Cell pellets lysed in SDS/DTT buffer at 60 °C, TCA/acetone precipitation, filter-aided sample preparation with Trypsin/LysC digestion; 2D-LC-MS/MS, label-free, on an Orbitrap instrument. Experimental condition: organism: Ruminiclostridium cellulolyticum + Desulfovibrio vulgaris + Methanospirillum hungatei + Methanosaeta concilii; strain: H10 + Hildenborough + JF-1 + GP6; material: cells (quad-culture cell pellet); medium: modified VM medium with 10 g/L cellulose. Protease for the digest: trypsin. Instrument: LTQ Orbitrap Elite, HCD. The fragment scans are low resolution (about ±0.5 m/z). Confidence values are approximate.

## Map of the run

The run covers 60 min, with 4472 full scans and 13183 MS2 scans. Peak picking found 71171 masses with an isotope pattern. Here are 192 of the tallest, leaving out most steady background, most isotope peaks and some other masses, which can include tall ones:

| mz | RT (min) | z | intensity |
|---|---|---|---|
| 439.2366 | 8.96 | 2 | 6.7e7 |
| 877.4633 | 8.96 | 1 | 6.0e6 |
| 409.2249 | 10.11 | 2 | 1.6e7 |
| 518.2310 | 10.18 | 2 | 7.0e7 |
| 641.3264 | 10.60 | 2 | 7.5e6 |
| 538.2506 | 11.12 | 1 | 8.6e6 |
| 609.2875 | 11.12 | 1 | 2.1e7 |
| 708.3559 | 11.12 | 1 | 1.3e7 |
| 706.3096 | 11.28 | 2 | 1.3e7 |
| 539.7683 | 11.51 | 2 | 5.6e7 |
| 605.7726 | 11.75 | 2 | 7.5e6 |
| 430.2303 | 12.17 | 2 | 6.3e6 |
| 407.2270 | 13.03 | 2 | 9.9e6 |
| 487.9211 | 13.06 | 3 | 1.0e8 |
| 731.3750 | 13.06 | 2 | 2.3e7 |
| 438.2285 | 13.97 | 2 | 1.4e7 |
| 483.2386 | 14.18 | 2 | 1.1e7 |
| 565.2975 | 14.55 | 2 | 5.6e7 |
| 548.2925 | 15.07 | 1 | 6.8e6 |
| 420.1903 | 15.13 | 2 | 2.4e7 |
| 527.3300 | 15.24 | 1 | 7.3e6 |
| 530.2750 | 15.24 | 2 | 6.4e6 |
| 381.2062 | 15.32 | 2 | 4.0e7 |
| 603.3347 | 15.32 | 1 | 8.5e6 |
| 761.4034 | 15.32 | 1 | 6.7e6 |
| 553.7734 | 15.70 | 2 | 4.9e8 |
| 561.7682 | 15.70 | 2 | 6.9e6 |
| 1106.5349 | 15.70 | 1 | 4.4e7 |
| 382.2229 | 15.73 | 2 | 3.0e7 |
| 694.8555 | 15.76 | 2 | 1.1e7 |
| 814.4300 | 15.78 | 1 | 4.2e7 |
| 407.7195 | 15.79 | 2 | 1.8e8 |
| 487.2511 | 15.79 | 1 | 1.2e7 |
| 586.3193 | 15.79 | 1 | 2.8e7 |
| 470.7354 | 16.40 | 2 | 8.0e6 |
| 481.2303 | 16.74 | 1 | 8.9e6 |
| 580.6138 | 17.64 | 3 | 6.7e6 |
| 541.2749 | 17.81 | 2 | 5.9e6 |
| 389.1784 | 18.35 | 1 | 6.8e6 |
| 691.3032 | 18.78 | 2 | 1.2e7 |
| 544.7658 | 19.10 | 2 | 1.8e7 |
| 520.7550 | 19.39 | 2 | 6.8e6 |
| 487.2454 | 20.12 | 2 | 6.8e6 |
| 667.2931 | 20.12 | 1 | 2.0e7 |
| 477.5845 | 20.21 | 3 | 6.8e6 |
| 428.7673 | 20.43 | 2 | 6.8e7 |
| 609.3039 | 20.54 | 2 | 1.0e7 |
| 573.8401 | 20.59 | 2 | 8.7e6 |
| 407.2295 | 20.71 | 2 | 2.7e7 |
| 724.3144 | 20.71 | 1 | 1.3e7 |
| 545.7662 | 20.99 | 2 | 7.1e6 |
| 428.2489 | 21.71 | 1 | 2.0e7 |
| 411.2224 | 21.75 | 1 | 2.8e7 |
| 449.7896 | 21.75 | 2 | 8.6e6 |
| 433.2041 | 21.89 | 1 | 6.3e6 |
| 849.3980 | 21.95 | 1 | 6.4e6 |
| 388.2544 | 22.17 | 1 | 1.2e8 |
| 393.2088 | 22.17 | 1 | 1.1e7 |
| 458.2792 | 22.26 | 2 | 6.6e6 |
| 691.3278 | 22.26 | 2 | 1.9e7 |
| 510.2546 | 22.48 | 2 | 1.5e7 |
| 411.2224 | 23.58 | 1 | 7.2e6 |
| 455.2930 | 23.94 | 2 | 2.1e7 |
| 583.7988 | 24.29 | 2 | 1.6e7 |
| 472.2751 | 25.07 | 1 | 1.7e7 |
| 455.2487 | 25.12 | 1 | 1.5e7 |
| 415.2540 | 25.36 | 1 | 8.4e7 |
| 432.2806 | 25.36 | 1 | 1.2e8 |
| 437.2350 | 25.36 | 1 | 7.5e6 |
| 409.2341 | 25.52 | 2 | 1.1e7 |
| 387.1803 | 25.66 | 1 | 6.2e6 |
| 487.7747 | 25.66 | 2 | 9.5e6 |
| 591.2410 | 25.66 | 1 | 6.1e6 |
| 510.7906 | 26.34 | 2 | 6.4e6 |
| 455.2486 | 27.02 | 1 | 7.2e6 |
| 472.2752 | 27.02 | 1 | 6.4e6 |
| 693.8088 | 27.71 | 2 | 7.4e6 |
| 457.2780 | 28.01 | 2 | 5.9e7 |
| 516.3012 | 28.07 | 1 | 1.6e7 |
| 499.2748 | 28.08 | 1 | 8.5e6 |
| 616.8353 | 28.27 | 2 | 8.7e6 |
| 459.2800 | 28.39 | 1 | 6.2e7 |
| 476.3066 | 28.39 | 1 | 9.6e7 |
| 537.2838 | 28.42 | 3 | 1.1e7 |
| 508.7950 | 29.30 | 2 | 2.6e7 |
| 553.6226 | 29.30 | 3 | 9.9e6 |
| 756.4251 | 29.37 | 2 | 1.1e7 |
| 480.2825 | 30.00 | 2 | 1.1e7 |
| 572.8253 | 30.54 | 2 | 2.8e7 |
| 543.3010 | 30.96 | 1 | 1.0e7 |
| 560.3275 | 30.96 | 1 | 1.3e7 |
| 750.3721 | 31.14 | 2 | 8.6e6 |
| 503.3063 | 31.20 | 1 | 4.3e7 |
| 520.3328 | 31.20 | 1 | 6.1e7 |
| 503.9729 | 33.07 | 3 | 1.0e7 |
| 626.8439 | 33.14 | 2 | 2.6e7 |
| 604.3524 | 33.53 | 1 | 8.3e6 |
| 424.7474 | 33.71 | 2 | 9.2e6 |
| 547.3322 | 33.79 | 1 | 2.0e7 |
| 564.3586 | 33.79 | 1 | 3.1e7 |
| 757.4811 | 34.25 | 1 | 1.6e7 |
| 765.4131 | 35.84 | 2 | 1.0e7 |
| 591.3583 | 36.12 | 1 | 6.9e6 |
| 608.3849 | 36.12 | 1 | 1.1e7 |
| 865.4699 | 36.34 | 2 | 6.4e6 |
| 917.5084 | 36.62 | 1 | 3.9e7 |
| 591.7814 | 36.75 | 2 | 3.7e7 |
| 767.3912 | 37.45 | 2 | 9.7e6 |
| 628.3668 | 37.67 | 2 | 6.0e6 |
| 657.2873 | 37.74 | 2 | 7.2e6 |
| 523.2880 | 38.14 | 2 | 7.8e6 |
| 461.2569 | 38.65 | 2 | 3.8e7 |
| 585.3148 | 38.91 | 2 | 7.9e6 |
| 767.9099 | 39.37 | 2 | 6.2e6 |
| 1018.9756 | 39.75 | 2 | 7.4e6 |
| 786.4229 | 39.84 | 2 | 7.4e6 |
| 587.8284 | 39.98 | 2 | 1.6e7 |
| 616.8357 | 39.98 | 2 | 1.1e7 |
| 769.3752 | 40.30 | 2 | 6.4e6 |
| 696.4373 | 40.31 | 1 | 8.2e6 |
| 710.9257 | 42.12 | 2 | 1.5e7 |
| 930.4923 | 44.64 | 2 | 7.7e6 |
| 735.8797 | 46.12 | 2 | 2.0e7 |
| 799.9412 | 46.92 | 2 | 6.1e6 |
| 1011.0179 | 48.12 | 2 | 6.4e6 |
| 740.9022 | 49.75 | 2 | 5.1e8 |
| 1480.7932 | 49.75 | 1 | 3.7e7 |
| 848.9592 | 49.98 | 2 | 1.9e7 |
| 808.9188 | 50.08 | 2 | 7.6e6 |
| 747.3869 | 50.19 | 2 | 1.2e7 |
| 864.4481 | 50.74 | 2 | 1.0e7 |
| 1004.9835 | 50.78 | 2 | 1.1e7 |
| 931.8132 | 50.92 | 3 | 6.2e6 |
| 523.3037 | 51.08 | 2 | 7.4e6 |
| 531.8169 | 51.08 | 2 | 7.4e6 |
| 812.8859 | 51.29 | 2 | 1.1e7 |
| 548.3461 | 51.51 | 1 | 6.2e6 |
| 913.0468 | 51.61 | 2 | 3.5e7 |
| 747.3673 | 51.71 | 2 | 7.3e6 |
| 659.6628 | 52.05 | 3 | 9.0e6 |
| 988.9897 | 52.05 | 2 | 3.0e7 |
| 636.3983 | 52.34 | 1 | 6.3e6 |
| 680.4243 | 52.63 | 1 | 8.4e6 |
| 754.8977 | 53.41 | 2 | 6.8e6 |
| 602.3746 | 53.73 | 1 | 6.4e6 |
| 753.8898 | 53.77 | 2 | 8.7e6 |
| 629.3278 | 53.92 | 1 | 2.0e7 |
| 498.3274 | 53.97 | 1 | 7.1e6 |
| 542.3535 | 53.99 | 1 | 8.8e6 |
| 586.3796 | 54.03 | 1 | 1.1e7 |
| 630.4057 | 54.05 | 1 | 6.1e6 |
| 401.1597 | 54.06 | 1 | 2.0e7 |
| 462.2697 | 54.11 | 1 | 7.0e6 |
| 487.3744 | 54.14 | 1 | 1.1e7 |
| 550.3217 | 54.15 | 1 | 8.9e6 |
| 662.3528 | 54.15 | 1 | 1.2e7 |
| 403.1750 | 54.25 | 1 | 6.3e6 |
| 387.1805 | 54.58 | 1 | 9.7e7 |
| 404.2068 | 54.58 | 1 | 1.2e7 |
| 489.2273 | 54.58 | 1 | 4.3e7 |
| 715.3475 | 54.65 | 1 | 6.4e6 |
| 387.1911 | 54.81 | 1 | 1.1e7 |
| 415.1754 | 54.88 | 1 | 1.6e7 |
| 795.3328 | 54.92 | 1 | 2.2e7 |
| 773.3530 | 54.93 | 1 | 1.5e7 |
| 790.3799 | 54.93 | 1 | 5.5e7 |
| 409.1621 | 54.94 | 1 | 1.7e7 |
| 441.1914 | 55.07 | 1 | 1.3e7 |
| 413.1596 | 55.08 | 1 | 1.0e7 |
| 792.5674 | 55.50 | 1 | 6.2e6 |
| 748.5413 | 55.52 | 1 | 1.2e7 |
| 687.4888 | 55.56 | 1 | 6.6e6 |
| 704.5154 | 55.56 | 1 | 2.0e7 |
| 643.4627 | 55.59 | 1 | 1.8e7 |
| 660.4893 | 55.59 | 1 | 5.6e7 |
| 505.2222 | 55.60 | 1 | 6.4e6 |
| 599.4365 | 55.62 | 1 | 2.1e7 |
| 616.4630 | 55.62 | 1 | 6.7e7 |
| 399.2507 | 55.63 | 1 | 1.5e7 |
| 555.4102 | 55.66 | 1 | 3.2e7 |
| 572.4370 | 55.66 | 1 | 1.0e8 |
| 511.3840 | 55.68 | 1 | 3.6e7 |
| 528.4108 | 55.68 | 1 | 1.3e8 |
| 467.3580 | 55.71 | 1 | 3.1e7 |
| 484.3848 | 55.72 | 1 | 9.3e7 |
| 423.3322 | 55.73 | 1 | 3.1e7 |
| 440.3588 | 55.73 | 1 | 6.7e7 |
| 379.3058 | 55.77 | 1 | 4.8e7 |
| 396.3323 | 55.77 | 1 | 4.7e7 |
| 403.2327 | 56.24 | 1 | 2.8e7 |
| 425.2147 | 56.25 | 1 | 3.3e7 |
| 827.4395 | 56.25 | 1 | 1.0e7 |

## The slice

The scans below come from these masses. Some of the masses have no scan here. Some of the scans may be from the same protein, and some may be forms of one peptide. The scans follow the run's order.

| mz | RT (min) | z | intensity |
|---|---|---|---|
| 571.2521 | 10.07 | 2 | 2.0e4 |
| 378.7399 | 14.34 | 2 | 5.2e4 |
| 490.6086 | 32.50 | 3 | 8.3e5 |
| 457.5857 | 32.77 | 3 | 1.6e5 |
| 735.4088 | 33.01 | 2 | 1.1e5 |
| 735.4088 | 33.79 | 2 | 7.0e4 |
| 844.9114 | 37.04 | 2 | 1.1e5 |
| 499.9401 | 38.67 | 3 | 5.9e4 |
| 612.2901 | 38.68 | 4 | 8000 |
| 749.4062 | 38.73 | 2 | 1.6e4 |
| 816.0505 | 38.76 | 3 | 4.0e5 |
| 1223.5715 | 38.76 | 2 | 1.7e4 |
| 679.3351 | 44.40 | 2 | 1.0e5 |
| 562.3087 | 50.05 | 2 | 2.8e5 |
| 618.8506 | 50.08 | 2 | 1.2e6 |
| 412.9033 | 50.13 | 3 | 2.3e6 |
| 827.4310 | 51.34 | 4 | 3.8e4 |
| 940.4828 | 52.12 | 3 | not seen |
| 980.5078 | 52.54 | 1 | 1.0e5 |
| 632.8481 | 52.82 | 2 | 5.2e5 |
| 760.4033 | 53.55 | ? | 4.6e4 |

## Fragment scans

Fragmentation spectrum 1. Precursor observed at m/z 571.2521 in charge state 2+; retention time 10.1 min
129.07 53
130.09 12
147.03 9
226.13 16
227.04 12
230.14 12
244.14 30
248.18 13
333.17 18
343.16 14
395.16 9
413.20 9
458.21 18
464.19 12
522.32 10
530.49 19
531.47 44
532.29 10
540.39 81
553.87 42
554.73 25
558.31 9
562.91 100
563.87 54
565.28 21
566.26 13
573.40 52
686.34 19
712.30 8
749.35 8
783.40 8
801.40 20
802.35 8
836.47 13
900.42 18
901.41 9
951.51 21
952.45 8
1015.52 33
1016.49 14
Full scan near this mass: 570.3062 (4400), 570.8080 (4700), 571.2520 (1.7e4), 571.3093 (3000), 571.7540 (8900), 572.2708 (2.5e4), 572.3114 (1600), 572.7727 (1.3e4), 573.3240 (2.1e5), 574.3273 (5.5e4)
Peak assignments:
333.17: y(3) +GTR
464.19: y(4) +M
565.28: y(5) +T
712.30: y(6) +M[Oxidation]
783.40: y(7) +A
230.14: b(2) +QT
413.20: b(4)-NH3
Possible sequences: {"QTEAM[Oxidation]TMGTR": "probable"}
From: ABC transporter related (Ccel_2909, B8I8A3)

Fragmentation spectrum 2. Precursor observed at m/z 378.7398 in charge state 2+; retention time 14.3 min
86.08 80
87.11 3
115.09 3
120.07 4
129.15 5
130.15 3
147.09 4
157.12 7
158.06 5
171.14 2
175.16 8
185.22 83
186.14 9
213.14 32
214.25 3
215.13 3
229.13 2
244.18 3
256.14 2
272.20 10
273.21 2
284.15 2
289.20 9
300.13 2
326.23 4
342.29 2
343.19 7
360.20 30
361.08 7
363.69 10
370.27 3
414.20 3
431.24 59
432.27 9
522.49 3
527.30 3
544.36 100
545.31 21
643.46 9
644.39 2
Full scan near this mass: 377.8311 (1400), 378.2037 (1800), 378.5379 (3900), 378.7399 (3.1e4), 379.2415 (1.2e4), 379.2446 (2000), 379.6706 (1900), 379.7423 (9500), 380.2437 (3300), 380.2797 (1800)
Peak assignments:
175.16: y(1) +R
289.20: y(3) +GG
360.20: y(4) +A
431.24: y(5) +A
544.36: y(6) +I
643.46: y(7) +V
213.14: b(2) +LV
326.23: b(3) +I
157.12: y(1)-H2O
272.20: y(3)-NH3
343.19: y(4)-NH3
414.20: y(5)-NH3
527.30: y(6)-NH3
185.22: a(2)
361.08: y(4) M+1
432.27: y(5) M+1
545.31: y(6) M+1
644.39: y(7) M+1
Possible sequences: {"LVIAAGGR": "confident"}
From: Phenylacetate-coenzyme A ligase (Ccel_1756, B8I2W4)

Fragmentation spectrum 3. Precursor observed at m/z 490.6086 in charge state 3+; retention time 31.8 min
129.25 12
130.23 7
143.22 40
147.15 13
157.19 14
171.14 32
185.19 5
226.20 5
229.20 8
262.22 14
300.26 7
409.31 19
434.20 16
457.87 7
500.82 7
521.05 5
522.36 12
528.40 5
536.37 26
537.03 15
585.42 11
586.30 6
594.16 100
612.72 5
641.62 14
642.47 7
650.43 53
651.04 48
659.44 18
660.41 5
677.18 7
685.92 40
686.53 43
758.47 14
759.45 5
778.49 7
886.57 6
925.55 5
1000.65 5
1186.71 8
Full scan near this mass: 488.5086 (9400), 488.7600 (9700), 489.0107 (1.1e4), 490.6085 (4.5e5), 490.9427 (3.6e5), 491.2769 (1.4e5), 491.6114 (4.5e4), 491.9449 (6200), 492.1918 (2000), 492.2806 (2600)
Peak assignments:
147.15: y(1) +K
262.22: y(2) +D
409.31: y(3) +F
522.36: y(4) +I
659.44: y(5) +H
758.47: y(6) +V
886.57: y(7) +K
1000.65: y(8) +N
500.82: y(8)++
536.37: y(9)++ +A
1186.71: y(10) +D
594.16: y(10)++
650.43: y(11)++ +I
434.20: y(11)+++
685.92: y(12)++ +A
457.87: y(12)+++
171.14: b(2) +VA
129.25: y(1)-H2O
641.62: y(11)-H2O++
143.22: a(2)
660.41: y(5) M+1
759.45: y(6) M+1
Possible sequences: {"VAIDANKVHIFDK": "confident"}
From: ABC transporter related (Ccel_2909, B8I8A3)

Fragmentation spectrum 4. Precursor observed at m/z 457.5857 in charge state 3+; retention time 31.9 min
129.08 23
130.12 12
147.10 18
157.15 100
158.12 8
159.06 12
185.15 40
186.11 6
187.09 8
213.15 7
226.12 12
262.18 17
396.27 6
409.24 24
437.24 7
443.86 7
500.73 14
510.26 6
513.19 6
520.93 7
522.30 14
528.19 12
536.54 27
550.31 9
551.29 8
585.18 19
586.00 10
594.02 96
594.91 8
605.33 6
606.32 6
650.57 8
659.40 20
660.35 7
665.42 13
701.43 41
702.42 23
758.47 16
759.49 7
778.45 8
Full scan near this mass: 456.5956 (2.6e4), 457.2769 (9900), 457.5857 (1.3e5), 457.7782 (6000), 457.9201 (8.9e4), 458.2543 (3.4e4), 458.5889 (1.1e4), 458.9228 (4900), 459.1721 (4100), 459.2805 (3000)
Relative to scan 3, the neutral mass is about 99.07 Da lighter. Recurring here: scan 3's y(3), y(4), y(5), y(6), y(8)++, y(9)++, y(10)++ and y(11)++.
Peak assignments:
147.10: y(1) +K
262.18: y(2) +D
409.24: y(3) +F
522.30: y(4) +I
659.40: y(5) +H
758.47: y(6) +V
443.86: y(7)++ +K
500.73: y(8)++ +N
536.54: y(9)++ +A
594.02: y(10)++ +D
396.27: y(10)+++
650.57: y(11)++ +I
185.15: b(2) +AI
129.08: y(1)-H2O
157.15: a(2)
660.35: y(5) M+1
759.49: y(6) M+1
Possible sequences: {"AIDANKVHIFDK": "confident"}
From: ABC transporter related (Ccel_2909, B8I8A3)

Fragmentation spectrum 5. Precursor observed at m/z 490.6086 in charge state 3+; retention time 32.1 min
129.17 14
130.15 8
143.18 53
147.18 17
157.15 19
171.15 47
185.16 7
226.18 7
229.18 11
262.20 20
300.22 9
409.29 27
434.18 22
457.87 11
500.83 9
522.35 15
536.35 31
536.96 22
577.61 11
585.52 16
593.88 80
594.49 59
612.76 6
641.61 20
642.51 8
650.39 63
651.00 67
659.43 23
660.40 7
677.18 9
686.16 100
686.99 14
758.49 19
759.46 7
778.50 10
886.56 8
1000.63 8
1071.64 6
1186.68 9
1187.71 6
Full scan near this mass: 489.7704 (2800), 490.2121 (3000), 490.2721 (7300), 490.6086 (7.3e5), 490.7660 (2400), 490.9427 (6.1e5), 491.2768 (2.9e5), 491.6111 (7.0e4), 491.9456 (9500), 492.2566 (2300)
The same precursor as scan 3 and at about the same time. The peaks in common include that scan's y(8)++, y(9)++, y(10), y(10)++, y(11)++, y(11)+++, y(12)++ and y(12)+++.
Peak assignments:
147.18: y(1) +K
262.20: y(2) +D
409.29: y(3) +F
522.35: y(4) +I
659.43: y(5) +H
758.49: y(6) +V
886.56: y(7) +K
1000.63: y(8) +N
500.83: y(8)++
1071.64: y(9) +A
536.35: y(9)++
1186.68: y(10) +D
593.88: y(10)++
650.39: y(11)++ +I
434.18: y(11)+++
686.16: y(12)++ +A
457.87: y(12)+++
171.15: b(2) +VA
129.17: y(1)-H2O
641.61: y(11)-H2O++
143.18: a(2)
660.40: y(5) M+1
759.46: y(6) M+1
1187.71: y(10) M+1
Possible sequences: {"VAIDANKVHIFDK": "confident"}
From: ABC transporter related (Ccel_2909, B8I8A3)

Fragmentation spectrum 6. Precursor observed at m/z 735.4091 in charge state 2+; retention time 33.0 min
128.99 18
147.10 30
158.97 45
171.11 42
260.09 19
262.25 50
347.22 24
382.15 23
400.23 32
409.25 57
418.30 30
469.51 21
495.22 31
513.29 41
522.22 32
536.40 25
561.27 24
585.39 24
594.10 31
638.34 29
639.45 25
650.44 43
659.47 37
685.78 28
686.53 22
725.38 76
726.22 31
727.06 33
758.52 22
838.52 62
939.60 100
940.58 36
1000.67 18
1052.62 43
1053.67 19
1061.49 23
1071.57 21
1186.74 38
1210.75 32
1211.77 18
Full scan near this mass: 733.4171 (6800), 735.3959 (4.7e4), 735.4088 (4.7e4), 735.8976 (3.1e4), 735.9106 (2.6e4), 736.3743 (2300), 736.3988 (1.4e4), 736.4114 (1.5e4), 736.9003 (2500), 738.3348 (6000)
Same neutral mass as scan 3, in a different charge state. The peaks in common include that scan's y(5), y(6), y(8), y(9)++, y(10), y(10)++, y(11)++ and y(12)++.
Peak assignments:
147.10: y(1) +K
262.25: y(2) +D
409.25: y(3) +F
522.22: y(4) +I
659.47: y(5) +H
758.52: y(6) +V
1000.67: y(8) +NK
1071.57: y(9) +A
536.40: y(9)++
1186.74: y(10) +D
594.10: y(10)++
650.44: y(11)++ +I
685.78: y(12)++ +A
171.11: b(2) +VA
1061.49: b(10)
128.99: y(1)-H2O
Possible sequences: {"VAIDANKVHIFDK": "confident"}
From: ABC transporter related (Ccel_2909, B8I8A3)

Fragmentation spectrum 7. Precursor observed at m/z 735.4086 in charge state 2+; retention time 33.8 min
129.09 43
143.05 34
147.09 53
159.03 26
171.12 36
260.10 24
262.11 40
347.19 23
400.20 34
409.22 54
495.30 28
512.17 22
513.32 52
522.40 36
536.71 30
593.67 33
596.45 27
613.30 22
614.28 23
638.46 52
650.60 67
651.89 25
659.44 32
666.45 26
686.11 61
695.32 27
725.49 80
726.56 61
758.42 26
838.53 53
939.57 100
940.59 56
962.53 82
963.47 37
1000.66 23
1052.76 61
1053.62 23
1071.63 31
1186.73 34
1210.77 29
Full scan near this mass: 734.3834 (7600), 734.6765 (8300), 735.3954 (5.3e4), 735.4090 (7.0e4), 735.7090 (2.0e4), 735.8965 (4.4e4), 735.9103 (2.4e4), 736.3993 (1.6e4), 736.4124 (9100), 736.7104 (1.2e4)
The same precursor as scan 6. The peaks in common include that scan's y(5), y(6), y(8), y(9), y(9)++, y(10), y(11)++ and y(12)++.
Peak assignments:
147.09: y(1) +K
262.11: y(2) +D
409.22: y(3) +F
522.40: y(4) +I
659.44: y(5) +H
758.42: y(6) +V
1000.66: y(8) +NK
1071.63: y(9) +A
536.71: y(9)++
1186.73: y(10) +D
650.60: y(11)++ +I
686.11: y(12)++ +A
171.12: b(2) +VA
129.09: y(1)-H2O
695.32: b(7)-NH3
143.05: a(2)
Possible sequences: {"VAIDANKVHIFDK": "confident"}
From: ABC transporter related (Ccel_2909, B8I8A3)

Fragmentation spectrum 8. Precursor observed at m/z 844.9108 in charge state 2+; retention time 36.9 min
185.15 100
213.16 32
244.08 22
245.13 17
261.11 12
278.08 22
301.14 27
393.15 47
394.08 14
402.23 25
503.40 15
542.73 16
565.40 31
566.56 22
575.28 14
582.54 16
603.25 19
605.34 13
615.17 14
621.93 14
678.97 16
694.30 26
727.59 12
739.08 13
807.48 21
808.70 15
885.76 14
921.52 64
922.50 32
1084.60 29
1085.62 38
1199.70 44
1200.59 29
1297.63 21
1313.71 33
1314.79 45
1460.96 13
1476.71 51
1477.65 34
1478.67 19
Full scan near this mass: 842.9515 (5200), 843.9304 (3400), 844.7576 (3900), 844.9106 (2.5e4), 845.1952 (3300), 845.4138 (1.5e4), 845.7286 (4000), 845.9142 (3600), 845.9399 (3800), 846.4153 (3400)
Peak assignments:
244.08: y(2) +PK
301.14: y(3) +G
402.23: y(4) +T
565.40: y(5) +Y
694.30: y(6) +E
807.48: y(7) +L
921.52: y(8) +N
1084.60: y(9) +Y
542.73: y(9)++
1199.70: y(10) +D
1313.71: y(11) +N
1476.71: y(12) +Y
739.08: y(12)++
213.16: b(2) +LV
605.34: b(5) +YND
185.15: a(2)
922.50: y(8) M+1
1200.59: y(10) M+1
1477.65: y(12) M+1
Possible sequences: {"LVYNDYNLEYTGPK": "confident"}
From: Beta-xylanase (xyn10A, Q0PRN5)

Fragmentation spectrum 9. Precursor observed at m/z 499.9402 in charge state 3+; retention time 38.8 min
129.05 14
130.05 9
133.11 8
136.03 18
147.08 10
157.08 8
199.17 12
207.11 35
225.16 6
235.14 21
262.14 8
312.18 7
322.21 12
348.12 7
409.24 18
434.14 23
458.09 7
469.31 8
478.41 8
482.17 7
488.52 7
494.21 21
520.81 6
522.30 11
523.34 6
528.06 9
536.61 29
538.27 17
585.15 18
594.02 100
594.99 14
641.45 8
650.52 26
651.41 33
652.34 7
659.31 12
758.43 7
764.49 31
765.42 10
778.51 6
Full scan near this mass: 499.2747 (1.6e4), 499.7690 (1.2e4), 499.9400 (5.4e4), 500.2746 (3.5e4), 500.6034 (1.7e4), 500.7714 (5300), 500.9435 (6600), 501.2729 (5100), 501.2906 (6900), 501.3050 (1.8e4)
Against scan 3, this peptide measures about 27.99 Da heavier. The peaks in common include that scan's y(2), y(3), y(4), y(5), y(6), y(10)++, y(11)++ and y(11)+++. Shifted by that mass: that scan's b(2) to 199.17.
Peak assignments:
147.08: y(1) +K
262.14: y(2) +D
409.24: y(3) +F
522.30: y(4) +I
659.31: y(5) +H
758.43: y(6) +V
594.02: y(10)++
650.52: y(11)++ +I
434.14: y(11)+++
199.17: b(2) +[Formyl]-VA
312.18: b(3) +I
129.05: y(1)-H2O
536.61: y(9)++ or b(10)-H2O++
641.45: y(11)-H2O++ or y(5)-H2O
494.21: precursor-H2O+++
Possible sequences: {"[Formyl]-VAIDANKVHIFDK": "probable"}
From: ABC transporter related (Ccel_2909, B8I8A3)

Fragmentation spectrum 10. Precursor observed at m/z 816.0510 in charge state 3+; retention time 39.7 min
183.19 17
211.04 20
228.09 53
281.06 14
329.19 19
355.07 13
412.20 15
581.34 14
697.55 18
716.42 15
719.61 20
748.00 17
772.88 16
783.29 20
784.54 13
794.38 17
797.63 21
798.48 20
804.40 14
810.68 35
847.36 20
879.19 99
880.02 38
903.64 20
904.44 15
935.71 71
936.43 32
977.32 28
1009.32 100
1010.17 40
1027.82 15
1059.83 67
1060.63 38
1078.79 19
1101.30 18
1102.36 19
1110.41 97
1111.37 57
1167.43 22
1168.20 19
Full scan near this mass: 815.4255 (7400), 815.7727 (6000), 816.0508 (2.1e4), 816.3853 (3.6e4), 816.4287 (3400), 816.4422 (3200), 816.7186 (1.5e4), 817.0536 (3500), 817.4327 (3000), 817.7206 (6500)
Peak assignments:
581.34: y(5)
783.29: y(7) +AM
697.55: y(12)++
748.00: y(13)++ +T
797.63: y(14)++ +V
879.19: y(15)++ +Y
935.71: y(16)++ +I
1009.32: y(17)++ +F
1059.83: y(18)++ +T
1110.41: y(19)++ +T
1167.43: y(20)++ +N
228.09: b(2) +LN
329.19: b(3) +T
211.04: b(2)-NH3
412.20: b(4)-H2O
Possible sequences: {"LNTTFIYVTHDQTEAMTM[Oxidation]GTR": "probable", "LNTTFIYVTHDQTEAM[Oxidation]TMGTR": "unlikely"}
The site of the modification is ambiguous.
From: ABC transporter related (Ccel_2909, B8I8A3)

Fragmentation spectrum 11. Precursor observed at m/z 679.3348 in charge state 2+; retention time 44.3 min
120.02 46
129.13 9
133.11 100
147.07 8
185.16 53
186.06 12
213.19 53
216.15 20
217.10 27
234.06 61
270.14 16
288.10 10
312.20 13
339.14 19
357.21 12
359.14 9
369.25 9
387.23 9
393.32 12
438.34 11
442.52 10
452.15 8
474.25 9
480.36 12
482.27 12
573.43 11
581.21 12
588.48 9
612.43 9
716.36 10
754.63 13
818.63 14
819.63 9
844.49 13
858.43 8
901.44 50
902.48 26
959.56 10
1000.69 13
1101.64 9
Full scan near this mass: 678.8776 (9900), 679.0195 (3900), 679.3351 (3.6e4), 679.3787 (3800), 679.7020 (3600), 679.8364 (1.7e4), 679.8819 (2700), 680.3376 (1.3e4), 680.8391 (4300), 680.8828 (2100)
Peak assignments:
133.11: y(1) +N
234.06: y(2) +T
438.34: y(4) +GF
612.43: y(6) +SS
213.19: b(2) +VL
312.20: b(3) +V
369.25: b(4) +G
216.15: y(2)-H2O
217.10: y(2)-NH3
452.15: b(5)-H2O
581.21: b(6)-H2O
959.56: b(10)-H2O
185.16: a(2)
120.02: imm. F
Possible sequences: {"VLVGTEFSSGFTN": "confident"}
From: Beta-xylanase (xyn10A, Q0PRN5)

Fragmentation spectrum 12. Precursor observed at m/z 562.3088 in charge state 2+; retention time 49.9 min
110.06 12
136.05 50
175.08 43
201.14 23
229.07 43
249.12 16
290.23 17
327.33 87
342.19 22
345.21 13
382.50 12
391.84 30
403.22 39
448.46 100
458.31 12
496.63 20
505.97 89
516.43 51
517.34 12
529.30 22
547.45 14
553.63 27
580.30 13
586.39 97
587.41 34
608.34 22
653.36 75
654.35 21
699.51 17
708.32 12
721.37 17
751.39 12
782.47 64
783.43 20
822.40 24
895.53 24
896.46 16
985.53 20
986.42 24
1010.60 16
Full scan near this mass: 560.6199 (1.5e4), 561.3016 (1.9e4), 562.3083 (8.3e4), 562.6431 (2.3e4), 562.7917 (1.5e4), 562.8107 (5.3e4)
Peak assignments:
175.08: y(1) +R
290.23: y(2) +D
403.22: y(3) +L
516.43: y(4) +L
653.36: y(5) +H
327.33: y(5)++
782.47: y(6) +E
391.84: y(6)++
895.53: y(7) +I
448.46: y(7)++
1010.60: y(8) +D
505.97: y(8)++
229.07: b(2) +LD
342.19: b(3) +I
608.34: b(5) +EH
721.37: b(6) +L
201.14: a(2)
580.30: a(5)
553.63: precursor-H2O++
110.06: imm. H
517.34: y(4) M+1
654.35: y(5) M+1
783.43: y(6) M+1
896.46: y(7) M+1
Possible sequences: {"LDIEHLLDR": "confident"}
From: ABC transporter related (Ccel_2909, B8I8A3)

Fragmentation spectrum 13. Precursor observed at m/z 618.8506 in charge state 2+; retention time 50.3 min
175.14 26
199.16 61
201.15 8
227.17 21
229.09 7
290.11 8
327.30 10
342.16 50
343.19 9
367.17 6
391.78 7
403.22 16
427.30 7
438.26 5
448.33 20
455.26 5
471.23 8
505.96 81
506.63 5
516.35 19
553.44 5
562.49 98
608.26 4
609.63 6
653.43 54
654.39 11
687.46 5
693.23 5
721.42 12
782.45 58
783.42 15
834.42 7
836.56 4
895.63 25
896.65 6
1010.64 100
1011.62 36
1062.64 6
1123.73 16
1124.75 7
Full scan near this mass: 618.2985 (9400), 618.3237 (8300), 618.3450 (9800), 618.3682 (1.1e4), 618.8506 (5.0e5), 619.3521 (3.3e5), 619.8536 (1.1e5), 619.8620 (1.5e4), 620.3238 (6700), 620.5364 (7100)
Relative to scan 12, the neutral mass is about 113.08 Da heavier. The two peak together, so the shorter may have broken off the longer in the ion source. The peaks in common include that scan's y(5), y(5)++, y(6), y(6)++, y(7), y(7)++, y(8) and y(8)++. Shifted by that mass: scan 12's b(2) to 342.16 (b(3) here), b(3) to 455.26 (b(4) here), b(5) to 721.42 (b(6) here), b(6) to 834.42 (b(7) here).
Peak assignments:
175.14: y(1) +R
290.11: y(2) +D
403.22: y(3) +L
516.35: y(4) +L
653.43: y(5) +H
327.30: y(5)++
782.45: y(6) +E
391.78: y(6)++
895.63: y(7) +I
448.33: y(7)++
1010.64: y(8) +D
505.96: y(8)++
1123.73: y(9) +L
562.49: y(9)++
227.17: b(2) +IL
342.16: b(3) +D
455.26: b(4) +I
721.42: b(6) +EH
834.42: b(7) +L
1062.64: b(9) +LD
553.44: y(9)-H2O++
438.26: b(4)-NH3
199.16: a(2)
427.30: a(4)
654.39: y(5) M+1
783.42: y(6) M+1
896.65: y(7) M+1
1011.62: y(8) M+1
1124.75: y(9) M+1
Possible sequences: {"ILDIEHLLDR": "confident"}
From: ABC transporter related (Ccel_2909, B8I8A3)

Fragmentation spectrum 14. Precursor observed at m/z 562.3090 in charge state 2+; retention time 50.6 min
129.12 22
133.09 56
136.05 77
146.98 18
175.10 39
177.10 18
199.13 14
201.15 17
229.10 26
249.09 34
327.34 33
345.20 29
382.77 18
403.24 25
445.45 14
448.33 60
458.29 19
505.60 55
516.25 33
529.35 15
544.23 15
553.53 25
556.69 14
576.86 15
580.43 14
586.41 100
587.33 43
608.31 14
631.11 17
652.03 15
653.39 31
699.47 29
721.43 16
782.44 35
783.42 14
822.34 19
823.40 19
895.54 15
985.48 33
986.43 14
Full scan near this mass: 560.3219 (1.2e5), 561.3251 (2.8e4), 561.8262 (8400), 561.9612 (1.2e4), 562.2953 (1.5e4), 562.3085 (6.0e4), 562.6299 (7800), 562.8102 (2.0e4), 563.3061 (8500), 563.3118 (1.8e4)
Same precursor as scan 12. The peaks in common include that scan's y(3), y(4), y(5), y(5)++, y(6), y(7), y(7)++ and y(8)++.
Peak assignments:
175.10: y(1) +R
403.24: y(3) +LD
516.25: y(4) +L
653.39: y(5) +H
327.34: y(5)++
782.44: y(6) +E
895.54: y(7) +I
448.33: y(7)++
505.60: y(8)++ +D
229.10: b(2) +LD
608.31: b(5) +IEH
721.43: b(6) +L
382.77: y(6)-H2O++
201.15: a(2)
553.53: precursor-H2O++
783.42: y(6) M+1
Possible sequences: {"LDIEHLLDR": "confident"}
From: ABC transporter related (Ccel_2909, B8I8A3)

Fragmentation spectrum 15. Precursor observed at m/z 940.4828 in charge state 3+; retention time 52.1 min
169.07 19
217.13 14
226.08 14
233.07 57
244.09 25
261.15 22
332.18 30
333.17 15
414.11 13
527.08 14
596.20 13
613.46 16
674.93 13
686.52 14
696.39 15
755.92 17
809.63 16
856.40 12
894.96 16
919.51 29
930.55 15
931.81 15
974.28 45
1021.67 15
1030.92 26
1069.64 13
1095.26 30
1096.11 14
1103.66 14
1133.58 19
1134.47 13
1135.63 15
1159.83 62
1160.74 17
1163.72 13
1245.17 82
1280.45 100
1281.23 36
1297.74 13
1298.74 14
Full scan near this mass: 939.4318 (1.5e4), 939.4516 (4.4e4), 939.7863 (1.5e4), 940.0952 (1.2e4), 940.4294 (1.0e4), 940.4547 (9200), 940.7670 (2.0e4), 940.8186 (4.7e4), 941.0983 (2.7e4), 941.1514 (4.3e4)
Peak assignments:
244.09: y(2) +PK
414.11: y(4) +VA
930.55: y(17)++
974.28: y(18)++ +S
1095.26: y(20)++ +EI
1159.83: y(21)++ +E
1280.45: y(24)++ +AGL
261.15: b(2) +M[Oxidation]I
332.18: b(3) +A
226.08: y(2)-H2O
1021.67: y(19)-H2O++
613.46: b(6)-H2O
233.07: a(2)
Possible sequences: {"M[Oxidation]IAGLEEISEGELYIGDKLVNDVAPK": "probable"}
From: ABC transporter related (Ccel_2909, B8I8A3)

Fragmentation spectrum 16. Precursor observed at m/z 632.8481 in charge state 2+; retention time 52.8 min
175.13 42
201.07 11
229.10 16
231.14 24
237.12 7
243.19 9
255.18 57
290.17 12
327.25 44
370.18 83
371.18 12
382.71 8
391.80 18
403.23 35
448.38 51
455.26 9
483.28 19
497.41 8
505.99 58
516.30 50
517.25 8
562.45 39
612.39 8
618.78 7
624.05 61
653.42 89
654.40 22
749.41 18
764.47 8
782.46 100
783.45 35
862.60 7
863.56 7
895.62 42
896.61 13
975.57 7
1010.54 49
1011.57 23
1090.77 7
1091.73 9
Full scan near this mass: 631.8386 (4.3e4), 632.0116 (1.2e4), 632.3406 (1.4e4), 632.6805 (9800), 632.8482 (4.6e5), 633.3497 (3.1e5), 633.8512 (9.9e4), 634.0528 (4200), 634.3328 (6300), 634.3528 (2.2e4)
Relative to scan 13, this peptide measures about 28.00 Da heavier. Shared peaks include scan 13's y(5)++, y(6), y(6)++, y(7), y(7)++, y(8), y(8)++ and y(9)++. Moved by the same mass: scan 13's b(2) to 255.18, b(3) to 370.18, b(4) to 483.28, b(6) to 749.41, b(7) to 862.60.
Peak assignments:
175.13: y(1) +R
290.17: y(2) +D
403.23: y(3) +L
516.30: y(4) +L
653.42: y(5) +H
327.25: y(5)++
782.46: y(6) +E
391.80: y(6)++
895.62: y(7) +I
448.38: y(7)++
1010.54: y(8) +D
505.99: y(8)++
562.45: y(9)++ +L
255.18: b(2) +[Formyl]-IL
370.18: b(3) +D
483.28: b(4) +I
612.39: b(5) +E
749.41: b(6) +H
862.60: b(7) +L
975.57: b(8) +L
1090.77: b(9) +D
764.47: y(6)-H2O
382.71: y(6)-H2O++
237.12: b(2)-H2O
455.26: a(4)
624.05: precursor-H2O++
371.18: b(3) M+1
517.25: y(4) M+1
654.40: y(5) M+1
783.45: y(6) M+1
896.61: y(7) M+1
1011.57: y(8) M+1
Possible sequences: {"[Formyl]-ILDIEHLLDR": "probable"}
From: ABC transporter related (Ccel_2909, B8I8A3)

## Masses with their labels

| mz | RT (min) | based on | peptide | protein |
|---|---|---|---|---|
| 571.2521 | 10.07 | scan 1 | QTEAM[Oxidation]TMGTR | ABC transporter related (B8I8A3) |
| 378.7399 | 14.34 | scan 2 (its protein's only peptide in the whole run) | LVIAAGGR | Phenylacetate-coenzyme A ligase (B8I2W4) (rests on one peptide) |
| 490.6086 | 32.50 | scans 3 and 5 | VAIDANKVHIFDK | ABC transporter related (B8I8A3) |
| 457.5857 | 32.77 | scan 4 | AIDANKVHIFDK | ABC transporter related (B8I8A3) |
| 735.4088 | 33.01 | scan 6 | VAIDANKVHIFDK | ABC transporter related (B8I8A3) |
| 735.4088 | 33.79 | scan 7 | VAIDANKVHIFDK | ABC transporter related (B8I8A3) |
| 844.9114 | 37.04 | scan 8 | LVYNDYNLEYTGPK | xyn10A |
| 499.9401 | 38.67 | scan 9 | [Formyl]-VAIDANKVHIFDK | ABC transporter related (B8I8A3) |
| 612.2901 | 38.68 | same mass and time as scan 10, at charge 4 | LNTTFIYVTHDQTEAMTM[Oxidation]GTR (site uncertain) | ABC transporter related (B8I8A3) |
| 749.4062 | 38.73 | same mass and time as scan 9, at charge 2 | [Formyl]-VAIDANKVHIFDK | ABC transporter related (B8I8A3) |
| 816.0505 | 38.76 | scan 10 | LNTTFIYVTHDQTEAMTM[Oxidation]GTR (site uncertain) | ABC transporter related (B8I8A3) |
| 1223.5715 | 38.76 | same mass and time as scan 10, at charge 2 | LNTTFIYVTHDQTEAMTM[Oxidation]GTR (site uncertain) | ABC transporter related (B8I8A3) |
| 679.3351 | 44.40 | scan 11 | VLVGTEFSSGFTN | xyn10A |
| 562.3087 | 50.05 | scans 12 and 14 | LDIEHLLDR | ABC transporter related (B8I8A3) |
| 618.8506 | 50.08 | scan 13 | ILDIEHLLDR | ABC transporter related (B8I8A3) |
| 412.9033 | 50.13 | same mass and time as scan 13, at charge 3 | ILDIEHLLDR | ABC transporter related (B8I8A3) |
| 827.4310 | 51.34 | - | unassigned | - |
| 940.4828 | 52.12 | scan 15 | M[Oxidation]IAGLEEISEGELYIGDKLVNDVAPK | ABC transporter related (B8I8A3) |
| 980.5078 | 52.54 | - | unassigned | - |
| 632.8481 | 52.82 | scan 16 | [Formyl]-ILDIEHLLDR | ABC transporter related (B8I8A3) |
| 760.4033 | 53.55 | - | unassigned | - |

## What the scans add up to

- Scans 1, 3, 4, 5, 6, 7, 9, 10, 12, 13, 14, 15 and 16: 7 peptides of ABC transporter related (Ccel_2909, B8I8A3). These scans cover residues 49-74, 121-130, 184-204 and 352-364 of its 372 residues.
- Scans 8 and 11: 2 peptides of Beta-xylanase (xyn10A, Q0PRN5). These scans cover residues 44-56 and 197-210 of its 423 residues.